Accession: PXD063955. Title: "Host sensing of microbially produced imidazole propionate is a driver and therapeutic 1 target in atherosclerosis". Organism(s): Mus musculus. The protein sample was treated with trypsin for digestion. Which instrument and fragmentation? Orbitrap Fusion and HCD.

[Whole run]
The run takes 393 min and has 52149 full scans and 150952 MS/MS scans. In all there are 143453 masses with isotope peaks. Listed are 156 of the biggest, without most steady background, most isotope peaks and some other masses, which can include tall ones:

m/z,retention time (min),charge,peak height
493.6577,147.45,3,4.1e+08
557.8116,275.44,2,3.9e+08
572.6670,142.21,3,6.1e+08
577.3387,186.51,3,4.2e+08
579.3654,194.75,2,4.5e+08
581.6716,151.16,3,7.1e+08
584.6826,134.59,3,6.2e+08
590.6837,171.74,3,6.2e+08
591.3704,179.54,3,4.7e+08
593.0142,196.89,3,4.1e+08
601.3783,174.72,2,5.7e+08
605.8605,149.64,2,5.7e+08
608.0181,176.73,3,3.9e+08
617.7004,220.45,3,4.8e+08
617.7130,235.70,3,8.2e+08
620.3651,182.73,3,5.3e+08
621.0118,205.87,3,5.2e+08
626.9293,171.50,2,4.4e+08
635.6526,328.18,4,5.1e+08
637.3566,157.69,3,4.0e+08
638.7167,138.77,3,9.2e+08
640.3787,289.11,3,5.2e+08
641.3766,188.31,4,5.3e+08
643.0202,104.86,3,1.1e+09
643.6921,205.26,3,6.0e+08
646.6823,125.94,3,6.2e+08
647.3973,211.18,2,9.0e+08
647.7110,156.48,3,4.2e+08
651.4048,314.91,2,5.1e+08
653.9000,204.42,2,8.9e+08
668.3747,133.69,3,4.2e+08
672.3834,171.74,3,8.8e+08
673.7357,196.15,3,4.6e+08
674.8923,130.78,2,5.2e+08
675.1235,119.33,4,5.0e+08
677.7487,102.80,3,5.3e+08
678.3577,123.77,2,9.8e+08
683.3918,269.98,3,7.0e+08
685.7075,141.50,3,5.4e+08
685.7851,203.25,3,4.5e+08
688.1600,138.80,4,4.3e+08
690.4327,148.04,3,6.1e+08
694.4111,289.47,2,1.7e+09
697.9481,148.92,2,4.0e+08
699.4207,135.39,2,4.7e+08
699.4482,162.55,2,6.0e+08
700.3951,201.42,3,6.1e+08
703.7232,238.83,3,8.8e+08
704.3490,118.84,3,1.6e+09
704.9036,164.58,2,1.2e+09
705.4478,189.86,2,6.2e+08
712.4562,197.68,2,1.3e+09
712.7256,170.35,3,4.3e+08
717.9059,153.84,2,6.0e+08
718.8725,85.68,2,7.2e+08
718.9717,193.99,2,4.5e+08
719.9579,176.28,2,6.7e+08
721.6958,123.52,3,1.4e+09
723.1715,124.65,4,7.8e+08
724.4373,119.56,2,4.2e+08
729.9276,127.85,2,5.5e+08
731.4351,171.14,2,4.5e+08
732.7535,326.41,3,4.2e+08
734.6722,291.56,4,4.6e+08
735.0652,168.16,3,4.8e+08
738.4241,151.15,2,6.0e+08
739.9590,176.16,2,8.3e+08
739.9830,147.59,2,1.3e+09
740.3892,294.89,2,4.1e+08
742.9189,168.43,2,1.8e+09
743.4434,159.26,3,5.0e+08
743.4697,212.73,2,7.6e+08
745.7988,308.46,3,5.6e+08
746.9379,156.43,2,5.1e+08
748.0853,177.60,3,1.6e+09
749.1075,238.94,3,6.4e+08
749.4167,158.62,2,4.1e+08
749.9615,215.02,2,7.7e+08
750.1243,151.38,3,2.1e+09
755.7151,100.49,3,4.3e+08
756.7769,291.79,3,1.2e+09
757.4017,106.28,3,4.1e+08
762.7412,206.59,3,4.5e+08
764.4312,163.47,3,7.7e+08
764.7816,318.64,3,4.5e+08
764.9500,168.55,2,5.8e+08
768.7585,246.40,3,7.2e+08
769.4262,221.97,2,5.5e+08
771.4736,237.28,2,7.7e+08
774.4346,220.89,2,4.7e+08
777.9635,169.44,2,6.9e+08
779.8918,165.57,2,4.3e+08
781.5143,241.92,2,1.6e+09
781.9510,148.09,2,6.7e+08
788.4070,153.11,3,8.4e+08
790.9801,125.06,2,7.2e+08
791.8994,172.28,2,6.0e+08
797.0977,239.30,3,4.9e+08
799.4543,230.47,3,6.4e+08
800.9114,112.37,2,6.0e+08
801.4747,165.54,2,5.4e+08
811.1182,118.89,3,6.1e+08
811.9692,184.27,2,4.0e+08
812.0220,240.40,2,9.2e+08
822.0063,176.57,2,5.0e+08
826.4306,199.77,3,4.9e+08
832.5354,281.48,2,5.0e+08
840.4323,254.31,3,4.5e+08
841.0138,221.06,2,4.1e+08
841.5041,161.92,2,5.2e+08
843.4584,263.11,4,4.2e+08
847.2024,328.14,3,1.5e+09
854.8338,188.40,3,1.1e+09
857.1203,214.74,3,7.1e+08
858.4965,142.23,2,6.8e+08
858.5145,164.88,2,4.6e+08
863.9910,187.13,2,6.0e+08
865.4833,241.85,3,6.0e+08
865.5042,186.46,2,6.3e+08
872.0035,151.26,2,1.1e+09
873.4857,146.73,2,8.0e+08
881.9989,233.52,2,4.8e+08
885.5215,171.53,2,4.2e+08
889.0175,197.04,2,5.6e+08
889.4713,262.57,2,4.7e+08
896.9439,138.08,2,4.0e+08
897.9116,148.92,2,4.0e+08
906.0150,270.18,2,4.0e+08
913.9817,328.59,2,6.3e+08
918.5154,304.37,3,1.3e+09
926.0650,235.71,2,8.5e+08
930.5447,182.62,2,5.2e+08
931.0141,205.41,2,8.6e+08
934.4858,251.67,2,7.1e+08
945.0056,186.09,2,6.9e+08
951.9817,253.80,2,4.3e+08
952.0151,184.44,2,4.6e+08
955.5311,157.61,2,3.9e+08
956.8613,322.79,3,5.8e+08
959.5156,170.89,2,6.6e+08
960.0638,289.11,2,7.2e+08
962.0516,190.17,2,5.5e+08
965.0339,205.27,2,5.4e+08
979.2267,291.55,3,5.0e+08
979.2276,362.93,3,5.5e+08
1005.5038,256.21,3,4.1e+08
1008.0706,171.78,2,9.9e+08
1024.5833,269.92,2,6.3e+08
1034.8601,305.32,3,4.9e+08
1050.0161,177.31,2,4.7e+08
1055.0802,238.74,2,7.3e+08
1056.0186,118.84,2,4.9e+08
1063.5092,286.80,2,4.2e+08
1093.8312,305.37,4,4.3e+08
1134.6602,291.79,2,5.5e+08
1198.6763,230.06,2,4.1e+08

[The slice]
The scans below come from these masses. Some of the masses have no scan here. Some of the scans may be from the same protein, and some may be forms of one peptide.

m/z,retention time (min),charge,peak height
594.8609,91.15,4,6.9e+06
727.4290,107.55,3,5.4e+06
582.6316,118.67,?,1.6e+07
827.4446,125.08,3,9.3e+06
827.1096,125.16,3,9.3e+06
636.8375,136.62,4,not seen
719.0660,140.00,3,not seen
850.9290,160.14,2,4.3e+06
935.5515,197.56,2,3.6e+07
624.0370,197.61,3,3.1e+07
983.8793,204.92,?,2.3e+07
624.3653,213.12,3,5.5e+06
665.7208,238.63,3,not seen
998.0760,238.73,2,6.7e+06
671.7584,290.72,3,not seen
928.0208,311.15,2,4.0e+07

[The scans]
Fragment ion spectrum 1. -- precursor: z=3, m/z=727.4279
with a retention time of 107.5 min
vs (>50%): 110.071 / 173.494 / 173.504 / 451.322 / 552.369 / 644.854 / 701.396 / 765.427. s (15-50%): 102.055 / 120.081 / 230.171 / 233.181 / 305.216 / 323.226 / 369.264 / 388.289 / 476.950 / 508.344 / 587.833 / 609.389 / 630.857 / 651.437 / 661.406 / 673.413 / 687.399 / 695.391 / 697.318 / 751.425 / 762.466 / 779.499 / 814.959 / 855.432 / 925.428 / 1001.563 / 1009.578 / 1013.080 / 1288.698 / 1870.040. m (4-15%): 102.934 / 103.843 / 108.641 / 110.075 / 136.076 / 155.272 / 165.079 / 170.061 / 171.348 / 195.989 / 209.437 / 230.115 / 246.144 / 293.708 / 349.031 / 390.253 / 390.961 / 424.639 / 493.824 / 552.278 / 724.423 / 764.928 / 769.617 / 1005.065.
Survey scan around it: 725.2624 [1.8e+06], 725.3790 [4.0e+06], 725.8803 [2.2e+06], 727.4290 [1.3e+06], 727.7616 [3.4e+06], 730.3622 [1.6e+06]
Match: [TMTpro]-K[TMTpro]NYC[Carbamidomethyl]NIQVTK[TMTpro], probability 99%
Source protein: Coatomer subunit delta (Arcn1, Q5XJY5)
Ions assigned:
ion	m/z
immonium Y	136.076
tag ion	305.216
b(1)(2+)	369.264
y(4)(2+)	390.253
y(1)	451.322
y(2)	552.369
b(4)(2+)	587.833
b(5)(2+)	644.854
y(3)	651.437
b(6)(2+)	701.396
y(4)-NH3	762.466
b(7)(2+)	765.427
y(4)	779.499
b(8)(2+)	814.959
b(5)	1288.698

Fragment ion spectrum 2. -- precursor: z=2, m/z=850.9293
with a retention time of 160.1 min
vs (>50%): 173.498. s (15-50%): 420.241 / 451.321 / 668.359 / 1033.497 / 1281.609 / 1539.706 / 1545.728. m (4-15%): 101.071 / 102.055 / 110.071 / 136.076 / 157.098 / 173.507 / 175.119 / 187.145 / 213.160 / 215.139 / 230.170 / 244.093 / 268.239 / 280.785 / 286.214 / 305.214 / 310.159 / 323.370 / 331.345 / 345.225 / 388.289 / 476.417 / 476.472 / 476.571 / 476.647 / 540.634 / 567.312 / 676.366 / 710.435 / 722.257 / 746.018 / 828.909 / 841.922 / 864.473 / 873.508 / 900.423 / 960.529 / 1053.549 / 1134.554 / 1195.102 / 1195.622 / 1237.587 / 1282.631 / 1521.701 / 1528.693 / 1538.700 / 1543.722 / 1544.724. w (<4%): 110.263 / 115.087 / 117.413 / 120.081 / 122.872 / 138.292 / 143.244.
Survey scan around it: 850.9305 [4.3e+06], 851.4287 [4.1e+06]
Match: [TMTpro]-DFELLC[Carbamidomethyl]LDDTR, probability 40%; else something else, probability 60%
Source protein: Lactotransferrin (Ltf, P08071), if the peptide is right
Ions assigned:
ion	m/z
immonium E	102.055
immonium F	120.081
y(1)	175.119
tag ion	305.214
y(5)(2+)	310.159
b(1)	420.241
b(2)	567.312
a(3)	668.359
p-H2O(2+)	841.922
y(9)	1134.554
b(7)	1195.622
y(10)	1281.609

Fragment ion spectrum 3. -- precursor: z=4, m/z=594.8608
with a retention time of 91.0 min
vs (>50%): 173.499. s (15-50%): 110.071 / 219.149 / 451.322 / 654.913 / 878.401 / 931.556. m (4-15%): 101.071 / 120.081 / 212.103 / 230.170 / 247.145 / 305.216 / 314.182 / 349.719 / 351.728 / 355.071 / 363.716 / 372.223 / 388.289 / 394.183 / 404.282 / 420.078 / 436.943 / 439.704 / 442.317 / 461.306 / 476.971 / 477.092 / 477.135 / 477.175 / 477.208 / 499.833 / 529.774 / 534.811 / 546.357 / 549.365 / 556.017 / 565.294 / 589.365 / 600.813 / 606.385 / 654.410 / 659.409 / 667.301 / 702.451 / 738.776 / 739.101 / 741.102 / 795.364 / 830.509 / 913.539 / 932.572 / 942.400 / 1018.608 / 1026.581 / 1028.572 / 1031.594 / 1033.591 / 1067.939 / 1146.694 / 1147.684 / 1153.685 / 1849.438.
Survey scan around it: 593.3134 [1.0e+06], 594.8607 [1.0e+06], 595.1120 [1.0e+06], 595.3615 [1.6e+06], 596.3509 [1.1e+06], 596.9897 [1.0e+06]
Match: [TMTpro]-GVQLQTHPNVDK[TMTpro]K[TMTpro], probability 99%
Source protein: Coatomer subunit delta (Arcn1, Q5XJY5)
Ions assigned:
ion	m/z
immonium Q	101.071
immonium H	110.071
tag ion	305.216
y(6)(3+)	436.943
y(2)(2+)	442.317
y(1)	451.322
b(2)	461.306
y(3)(2+)	499.833
b(7)(2+)	534.811
y(4)(2+)	549.365
b(3)	589.365
y(5)(2+)	606.385
y(6)(2+)	654.913
b(4)	702.451
b(5)	830.509
b(6)-H2O	913.539
b(6)	931.556

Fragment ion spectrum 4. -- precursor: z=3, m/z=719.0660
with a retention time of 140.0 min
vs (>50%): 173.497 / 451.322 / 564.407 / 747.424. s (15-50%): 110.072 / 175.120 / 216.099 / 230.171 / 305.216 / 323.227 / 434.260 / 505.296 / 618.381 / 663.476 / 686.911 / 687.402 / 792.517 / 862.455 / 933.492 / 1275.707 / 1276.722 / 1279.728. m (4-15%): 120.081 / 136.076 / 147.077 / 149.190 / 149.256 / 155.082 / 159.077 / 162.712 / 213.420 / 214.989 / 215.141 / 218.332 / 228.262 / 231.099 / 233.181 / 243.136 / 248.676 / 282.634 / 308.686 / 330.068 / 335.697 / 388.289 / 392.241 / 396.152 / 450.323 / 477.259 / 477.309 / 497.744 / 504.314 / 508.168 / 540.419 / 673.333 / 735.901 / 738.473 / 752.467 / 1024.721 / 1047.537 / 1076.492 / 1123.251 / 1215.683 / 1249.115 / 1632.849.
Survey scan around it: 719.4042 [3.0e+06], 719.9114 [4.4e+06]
Match: [TMTpro]-EALEN[Deamidated]ANTNTEVLK[TMTpro], probability 99%
Source protein: Charged multivesicular body protein 4b (Chmp4b, Q9D8B3)
Ions assigned:
ion	m/z
int(LE-CO)	215.141
int(NT)	216.099
int(TE)	231.099
int(LE)	243.136
tag ion	305.216
b(1)	434.260
y(1)	451.322
y(6)(2+)	504.314
b(2)	505.296
y(2)	564.407
b(3)	618.381
y(3)	663.476
b(4)	747.424
y(4)	792.517
b(5)	862.455
b(6)	933.492
b(7)	1047.537
y(9)-NH3	1276.722

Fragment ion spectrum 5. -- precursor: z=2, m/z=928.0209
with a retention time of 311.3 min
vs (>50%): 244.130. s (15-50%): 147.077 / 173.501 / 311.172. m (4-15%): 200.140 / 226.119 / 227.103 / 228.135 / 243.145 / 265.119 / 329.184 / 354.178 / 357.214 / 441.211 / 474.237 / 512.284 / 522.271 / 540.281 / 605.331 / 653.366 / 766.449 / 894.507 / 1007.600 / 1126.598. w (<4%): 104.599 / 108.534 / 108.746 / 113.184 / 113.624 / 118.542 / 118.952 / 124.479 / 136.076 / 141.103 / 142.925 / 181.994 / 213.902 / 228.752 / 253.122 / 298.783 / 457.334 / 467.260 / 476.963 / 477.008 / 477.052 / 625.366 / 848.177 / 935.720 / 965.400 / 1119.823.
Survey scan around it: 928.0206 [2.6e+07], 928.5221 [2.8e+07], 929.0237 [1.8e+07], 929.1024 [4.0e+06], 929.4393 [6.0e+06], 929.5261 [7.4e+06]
Match: unidentified

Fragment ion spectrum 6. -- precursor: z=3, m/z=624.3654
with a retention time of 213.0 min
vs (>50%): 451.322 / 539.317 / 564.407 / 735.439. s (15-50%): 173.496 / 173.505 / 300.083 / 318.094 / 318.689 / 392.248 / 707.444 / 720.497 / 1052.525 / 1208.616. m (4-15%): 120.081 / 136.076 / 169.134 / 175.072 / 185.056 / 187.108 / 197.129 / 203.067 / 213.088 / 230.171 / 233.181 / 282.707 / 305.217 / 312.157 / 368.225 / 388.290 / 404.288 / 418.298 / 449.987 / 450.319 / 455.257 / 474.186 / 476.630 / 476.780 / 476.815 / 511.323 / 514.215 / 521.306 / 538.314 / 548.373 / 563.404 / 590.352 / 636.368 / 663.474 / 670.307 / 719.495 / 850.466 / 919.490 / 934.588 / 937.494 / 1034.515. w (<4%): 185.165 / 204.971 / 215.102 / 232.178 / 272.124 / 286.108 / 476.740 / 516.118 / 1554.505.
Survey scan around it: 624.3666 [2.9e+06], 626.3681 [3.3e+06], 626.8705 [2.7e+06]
Match: [TMTpro]-SFPVN[Deamidated]SDVGVLK[TMTpro], probability 99%
Source protein: Coatomer subunit delta (Arcn1, Q5XJY5)
Ions assigned:
ion	m/z
immonium F	120.081
int(PV-CO)	169.134
int(N[Deamidated]S-CO)	175.072
int(N[Deamidated]S-H2O)	185.056
int(VN[Deamidated]-CO)	187.108
int(PV)	197.129
int(N[Deamidated]S)	203.067
int(VN[Deamidated])	215.102
int(DVG)	272.124
y(2)(2+)	282.707
int(N[Deamidated]SD-H2O)	300.083
tag ion	305.217
int(PVN[Deamidated])	312.157
int(N[Deamidated]SD)	318.094
b(1)	392.248
y(1)	451.322
int(PVN[Deamidated]SD)	514.215
b(2)-H2O	521.306
b(2)	539.317
y(2)	564.407
b(3)	636.368
y(3)	663.474
a(4)	707.444
y(4)	720.497
b(4)	735.439
b(5)	850.466
b(6)-H2O	919.490
y(6)	934.588
b(6)	937.494
b(7)-H2O	1034.515
b(7)	1052.525
b(9)	1208.616

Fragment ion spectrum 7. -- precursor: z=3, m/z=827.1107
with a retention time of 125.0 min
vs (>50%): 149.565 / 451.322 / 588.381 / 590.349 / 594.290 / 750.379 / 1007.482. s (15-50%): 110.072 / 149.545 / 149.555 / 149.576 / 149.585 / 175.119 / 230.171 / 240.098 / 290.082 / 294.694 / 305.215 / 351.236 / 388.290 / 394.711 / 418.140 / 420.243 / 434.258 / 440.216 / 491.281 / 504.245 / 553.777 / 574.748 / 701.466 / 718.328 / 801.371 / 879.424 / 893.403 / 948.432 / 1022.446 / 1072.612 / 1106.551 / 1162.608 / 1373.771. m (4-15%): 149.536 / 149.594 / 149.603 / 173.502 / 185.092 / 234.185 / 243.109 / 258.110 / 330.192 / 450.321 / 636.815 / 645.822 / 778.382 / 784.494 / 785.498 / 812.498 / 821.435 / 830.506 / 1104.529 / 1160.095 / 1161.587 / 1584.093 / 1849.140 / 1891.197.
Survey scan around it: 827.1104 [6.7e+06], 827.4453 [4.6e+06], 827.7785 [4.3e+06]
Match: [TMTpro]-DAVC[Carbamidomethyl]EQVTTVNQEIHK[TMTpro], probability 99%
Source protein: Kinetochore protein Nuf2 (Nuf2, Q99P69)
Ions assigned:
ion	m/z
immonium H	110.072
int(EQ-H2O)	240.098
int(NQ)	243.109
int(EQ)	258.110
int(C[Carbamidomethyl]E)	290.082
y(2)(2+)	294.694
tag ion	305.215
y(3)(2+)	351.236
int(C[Carbamidomethyl]EQ)	418.140
b(1)	420.243
y(1)	451.322
b(2)	491.281
y(2)	588.381
b(3)	590.349
y(3)	701.466
b(4)	750.379
y(4)-H2O	812.498
p-NH3(3+)	821.435
y(4)	830.506
b(5)	879.424
b(6)	1007.482
y(6)	1072.612
b(7)	1106.551
y(9)	1373.771

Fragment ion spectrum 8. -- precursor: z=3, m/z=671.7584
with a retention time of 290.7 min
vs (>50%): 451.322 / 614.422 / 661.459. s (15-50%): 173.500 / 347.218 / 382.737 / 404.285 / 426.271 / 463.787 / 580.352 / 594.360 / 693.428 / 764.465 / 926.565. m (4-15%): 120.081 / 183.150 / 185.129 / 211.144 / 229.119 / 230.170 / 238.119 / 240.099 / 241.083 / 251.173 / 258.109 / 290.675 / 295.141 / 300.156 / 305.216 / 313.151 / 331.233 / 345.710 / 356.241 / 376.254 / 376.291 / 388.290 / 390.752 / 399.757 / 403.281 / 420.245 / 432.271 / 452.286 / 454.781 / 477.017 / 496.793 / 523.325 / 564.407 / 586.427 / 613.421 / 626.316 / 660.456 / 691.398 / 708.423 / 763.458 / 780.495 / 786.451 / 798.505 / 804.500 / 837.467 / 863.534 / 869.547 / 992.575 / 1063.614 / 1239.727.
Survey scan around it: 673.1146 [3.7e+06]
Match: [TMTpro]-VPLPSAGVVDIPIK[TMTpro], probability 99%
Source protein: Pseudouridylate synthase RPUSD4, mitochondrial (Rpusd4, Q9CWX4)
Ions assigned:
ion	m/z
int(PL-CO)	183.150
int(PL)	211.144
int(DI)	229.119
tag ion	305.216
int(PSAG)	313.151
y(3)(2+)	331.233
a(1)	376.291
b(1)	404.285
y(1)	451.322
y(2)	564.407
a(3)	586.427
b(3)	614.422
y(3)	661.459
b(5)-H2O	780.495
b(5)	798.505
b(6)	869.547
b(7)	926.565
b(10)	1239.727

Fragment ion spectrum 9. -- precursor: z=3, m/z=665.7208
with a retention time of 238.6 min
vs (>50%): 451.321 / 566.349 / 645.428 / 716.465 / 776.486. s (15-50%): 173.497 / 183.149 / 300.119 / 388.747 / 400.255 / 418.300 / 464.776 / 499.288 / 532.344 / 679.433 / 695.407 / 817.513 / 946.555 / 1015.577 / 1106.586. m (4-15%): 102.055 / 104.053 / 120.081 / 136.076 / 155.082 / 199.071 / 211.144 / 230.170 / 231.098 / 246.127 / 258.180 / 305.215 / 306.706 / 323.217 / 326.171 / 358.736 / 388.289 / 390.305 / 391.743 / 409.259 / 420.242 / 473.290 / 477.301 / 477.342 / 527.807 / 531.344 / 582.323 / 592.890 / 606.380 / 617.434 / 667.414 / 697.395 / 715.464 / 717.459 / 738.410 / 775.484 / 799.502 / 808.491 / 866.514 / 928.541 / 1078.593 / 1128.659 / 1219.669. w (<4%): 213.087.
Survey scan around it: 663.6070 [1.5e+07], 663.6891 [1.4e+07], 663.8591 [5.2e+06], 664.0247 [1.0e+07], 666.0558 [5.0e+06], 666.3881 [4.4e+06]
Match: [TMTpro]-LNIATEC[Carbamidomethyl]LPLDK[TMTpro], probability 99%
Source protein: tRNA methyltransferase 10 homolog C (Trmt10c, Q3UFY8)
Ions assigned:
ion	m/z
immonium E	102.055
int(LP-CO)	183.149
int(LP)	211.144
int(TE-H2O)	213.087
int(TE)	231.098
tag ion	305.215
int(PLD)	326.171
y(4)(2+)	388.747
a(1)	390.305
b(1)	418.300
y(1)	451.321
b(2)	532.344
y(2)	566.349
a(3)	617.434
b(3)	645.428
y(3)	679.433
b(4)	716.465
y(4)	776.486
b(5)-H2O	799.502
b(5)	817.513
b(6)-H2O	928.541
b(6)	946.555
a(7)	1078.593
b(7)	1106.586
b(8)	1219.669

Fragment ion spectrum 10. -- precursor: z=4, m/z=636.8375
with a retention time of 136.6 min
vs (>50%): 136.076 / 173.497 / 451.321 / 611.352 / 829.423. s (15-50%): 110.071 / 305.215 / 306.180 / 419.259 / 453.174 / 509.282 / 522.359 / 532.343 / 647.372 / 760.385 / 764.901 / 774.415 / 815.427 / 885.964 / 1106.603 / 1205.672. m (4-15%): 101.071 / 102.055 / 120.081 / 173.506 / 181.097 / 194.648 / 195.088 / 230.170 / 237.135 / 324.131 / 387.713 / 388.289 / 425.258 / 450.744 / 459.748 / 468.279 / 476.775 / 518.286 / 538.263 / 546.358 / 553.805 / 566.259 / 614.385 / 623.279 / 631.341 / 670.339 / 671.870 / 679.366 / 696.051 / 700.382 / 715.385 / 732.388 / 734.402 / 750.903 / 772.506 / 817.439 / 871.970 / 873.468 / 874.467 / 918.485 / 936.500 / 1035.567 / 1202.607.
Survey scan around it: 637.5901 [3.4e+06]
Match: [TMTpro]-NLDSTTVAVHGEEIYC[Carbamidomethyl]K[TMTpro], probability 99%
Source protein: Cysteine and glycine-rich protein 1 (Csrp1, P97315)
Ions assigned:
ion	m/z
immonium E	102.055
immonium H	110.071
immonium Y	136.076
int(HG)	195.088
int(VH)	237.135
tag ion	305.215
y(2)(2+)	306.180
int(HGE)	324.131
y(3)(2+)	387.713
b(1)	419.259
y(1)	451.321
int(HGEE)	453.174
b(2)	532.343
y(2)	611.352
b(3)	647.372
y(8)(2+)	670.339
b(10)(2+)	671.870
b(11)(2+)	700.382
b(4)	734.402
b(12)(2+)	764.901
y(3)	774.415
b(5)-H2O	817.439
b(13)(2+)	829.423
b(14)(2+)	885.964
b(6)-H2O	918.485
b(6)	936.500
b(7)	1035.567
b(8)	1106.603
y(7)	1202.607
b(9)	1205.672

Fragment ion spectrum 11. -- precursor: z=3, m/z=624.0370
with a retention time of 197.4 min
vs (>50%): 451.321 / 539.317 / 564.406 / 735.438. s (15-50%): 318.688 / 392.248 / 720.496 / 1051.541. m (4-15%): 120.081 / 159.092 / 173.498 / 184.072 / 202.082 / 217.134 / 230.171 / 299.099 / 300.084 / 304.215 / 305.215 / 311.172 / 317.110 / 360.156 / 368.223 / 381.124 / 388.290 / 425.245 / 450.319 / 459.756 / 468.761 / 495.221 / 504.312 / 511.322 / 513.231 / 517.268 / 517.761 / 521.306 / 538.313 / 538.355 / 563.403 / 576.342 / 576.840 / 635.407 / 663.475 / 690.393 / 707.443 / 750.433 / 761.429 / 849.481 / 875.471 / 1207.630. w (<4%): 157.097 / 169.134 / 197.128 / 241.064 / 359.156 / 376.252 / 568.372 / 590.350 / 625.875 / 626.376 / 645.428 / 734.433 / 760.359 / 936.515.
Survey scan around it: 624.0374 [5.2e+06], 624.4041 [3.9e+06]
Compared with scan 6, the neutral mass is about 0.99 Da lighter. The peaks in common include that scan's b(1), b(2), b(4), y(1), y(2), y(3) and y(4). Moved by the same mass: that scan's b(5) to 849.481, b(6) to 936.515, b(7) to 1051.541, b(9) to 1207.630.
Match: [TMTpro]-SFPVNSDVGVLK[TMTpro], probability 99%
Source protein: Coatomer subunit delta (Arcn1, Q5XJY5)
Ions assigned:
ion	m/z
immonium F	120.081
int(VG)	157.097
int(PV-CO)	169.134
int(NS-H2O)	184.072
int(PV)	197.128
int(NS)	202.082
int(NSD-H2O)	299.099
tag ion	305.215
int(PVN)	311.172
int(NSD)	317.110
int(SDVG)	359.156
b(1)	392.248
y(1)	451.321
int(PVNSD)	513.231
b(2)-H2O	521.306
b(2)	539.317
y(2)	564.406
y(3)	663.475
a(4)	707.443
y(4)	720.496
b(4)	735.438
b(5)	849.481
b(6)	936.515
b(7)	1051.541
b(9)	1207.630

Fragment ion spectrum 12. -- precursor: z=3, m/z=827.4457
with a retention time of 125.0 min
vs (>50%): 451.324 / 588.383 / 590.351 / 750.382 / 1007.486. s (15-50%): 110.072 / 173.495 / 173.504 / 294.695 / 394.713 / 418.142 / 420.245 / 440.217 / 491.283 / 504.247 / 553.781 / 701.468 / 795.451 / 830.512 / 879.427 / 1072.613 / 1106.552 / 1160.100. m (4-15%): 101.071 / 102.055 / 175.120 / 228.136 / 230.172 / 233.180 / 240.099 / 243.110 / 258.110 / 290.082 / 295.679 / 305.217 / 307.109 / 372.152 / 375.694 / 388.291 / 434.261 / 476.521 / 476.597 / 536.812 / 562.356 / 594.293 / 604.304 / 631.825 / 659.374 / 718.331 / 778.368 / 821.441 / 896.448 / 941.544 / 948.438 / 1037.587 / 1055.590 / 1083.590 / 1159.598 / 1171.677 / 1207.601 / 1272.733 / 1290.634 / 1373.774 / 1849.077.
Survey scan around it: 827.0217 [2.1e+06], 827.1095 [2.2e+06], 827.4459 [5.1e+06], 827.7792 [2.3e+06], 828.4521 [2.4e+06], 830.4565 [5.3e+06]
Match: [TMTpro]-DAVC[Carbamidomethyl]EQVTTVNQEIHK[TMTpro] with an M+1 precursor, probability 99%
Source protein: Kinetochore protein Nuf2 (Nuf2, Q99P69)
Ions assigned:
ion	m/z
immonium Q	101.071
immonium E	102.055
immonium H	110.072
int(QV)	228.136
int(EQ-H2O)	240.099
int(NQ)	243.110
int(EQ)	258.110
int(C[Carbamidomethyl]E)	290.082
y(2)(2+)	294.695
tag ion	305.217
int(NQE)	372.152
int(C[Carbamidomethyl]EQ)	418.142
b(1)	420.245
y(1)	451.324
b(2)	491.283
y(6)(2+)	536.812
a(3)	562.356
y(2)	588.383
b(3)	590.351
y(3)	701.468
b(4)	750.382
p-NH3(3+)	821.441
y(4)	830.512
b(5)	879.427
y(5)-NH3	941.544
b(6)	1007.486
y(6)-NH3	1055.590
y(6)	1072.613
b(7)	1106.552
y(7)	1171.677
b(8)	1207.601
y(8)	1272.733
b(9)-H2O	1290.634
y(9)	1373.774

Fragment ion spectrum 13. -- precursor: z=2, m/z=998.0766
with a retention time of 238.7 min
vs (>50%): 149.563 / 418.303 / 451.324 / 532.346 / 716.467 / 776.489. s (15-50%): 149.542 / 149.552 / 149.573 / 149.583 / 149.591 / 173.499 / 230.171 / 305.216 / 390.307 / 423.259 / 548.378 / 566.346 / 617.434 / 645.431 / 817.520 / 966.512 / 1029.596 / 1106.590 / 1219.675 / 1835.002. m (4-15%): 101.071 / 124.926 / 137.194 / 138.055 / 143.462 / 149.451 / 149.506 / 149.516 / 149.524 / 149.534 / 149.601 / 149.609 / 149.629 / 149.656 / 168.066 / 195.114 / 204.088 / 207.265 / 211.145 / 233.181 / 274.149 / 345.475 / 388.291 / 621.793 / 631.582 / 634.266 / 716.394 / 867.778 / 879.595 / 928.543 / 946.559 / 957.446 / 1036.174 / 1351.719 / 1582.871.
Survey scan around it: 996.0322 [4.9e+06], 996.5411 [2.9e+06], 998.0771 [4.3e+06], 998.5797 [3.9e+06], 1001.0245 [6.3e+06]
Same neutral mass as scan 9, at another charge and at about the same time. Shared peaks include scan 9's b(4), b(5), b(6), b(7), b(8), y(1), y(2) and y(4).
Match: [TMTpro]-LNIATEC[Carbamidomethyl]LPLDK[TMTpro], probability 99%
Source protein: tRNA methyltransferase 10 homolog C (Trmt10c, Q3UFY8)
Ions assigned:
ion	m/z
int(LP)	211.145
tag ion	305.216
a(1)	390.307
b(1)	418.303
y(1)	451.324
b(2)	532.346
y(2)	566.346
a(3)	617.434
b(3)	645.431
b(4)	716.467
y(4)	776.489
b(5)	817.520
b(6)-H2O	928.543
b(6)	946.559
b(7)	1106.590
b(8)	1219.675

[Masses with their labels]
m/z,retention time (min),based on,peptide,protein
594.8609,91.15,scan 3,[TMTpro]-GVQLQTHPNVDK[TMTpro]K[TMTpro],Arcn1
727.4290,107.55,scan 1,[TMTpro]-K[TMTpro]NYC[Carbamidomethyl]NIQVTK[TMTpro],Arcn1
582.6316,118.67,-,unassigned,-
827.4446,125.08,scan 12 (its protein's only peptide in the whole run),[TMTpro]-DAVC[Carbamidomethyl]EQVTTVNQEIHK[TMTpro] with an M+1 precursor,Nuf2 (rests on one peptide)
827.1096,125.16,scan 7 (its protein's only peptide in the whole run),[TMTpro]-DAVC[Carbamidomethyl]EQVTTVNQEIHK[TMTpro],Nuf2 (rests on one peptide)
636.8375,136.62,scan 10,[TMTpro]-NLDSTTVAVHGEEIYC[Carbamidomethyl]K[TMTpro],Csrp1
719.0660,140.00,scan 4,[TMTpro]-EALEN[Deamidated]ANTNTEVLK[TMTpro],Chmp4b
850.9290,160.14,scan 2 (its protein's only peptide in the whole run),[TMTpro]-DFELLC[Carbamidomethyl]LDDTR (only a guess),"Ltf, if the peptide is right (rests on one peptide)"
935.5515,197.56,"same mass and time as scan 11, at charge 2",[TMTpro]-SFPVNSDVGVLK[TMTpro],Arcn1
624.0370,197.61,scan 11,[TMTpro]-SFPVNSDVGVLK[TMTpro],Arcn1
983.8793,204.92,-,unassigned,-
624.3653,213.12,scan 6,[TMTpro]-SFPVN[Deamidated]SDVGVLK[TMTpro],Arcn1
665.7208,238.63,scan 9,[TMTpro]-LNIATEC[Carbamidomethyl]LPLDK[TMTpro],Trmt10c
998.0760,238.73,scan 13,[TMTpro]-LNIATEC[Carbamidomethyl]LPLDK[TMTpro],Trmt10c
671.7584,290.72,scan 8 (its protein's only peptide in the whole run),[TMTpro]-VPLPSAGVVDIPIK[TMTpro],Rpusd4 (rests on one peptide)
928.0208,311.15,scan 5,unassigned,-

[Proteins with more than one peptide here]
- Scans 1, 3, 6 and 11: 3 peptides of Coatomer subunit delta (Arcn1, Q5XJY5). These scans cover residues 324-336, 352-363 and 476-485 of its 511 residues.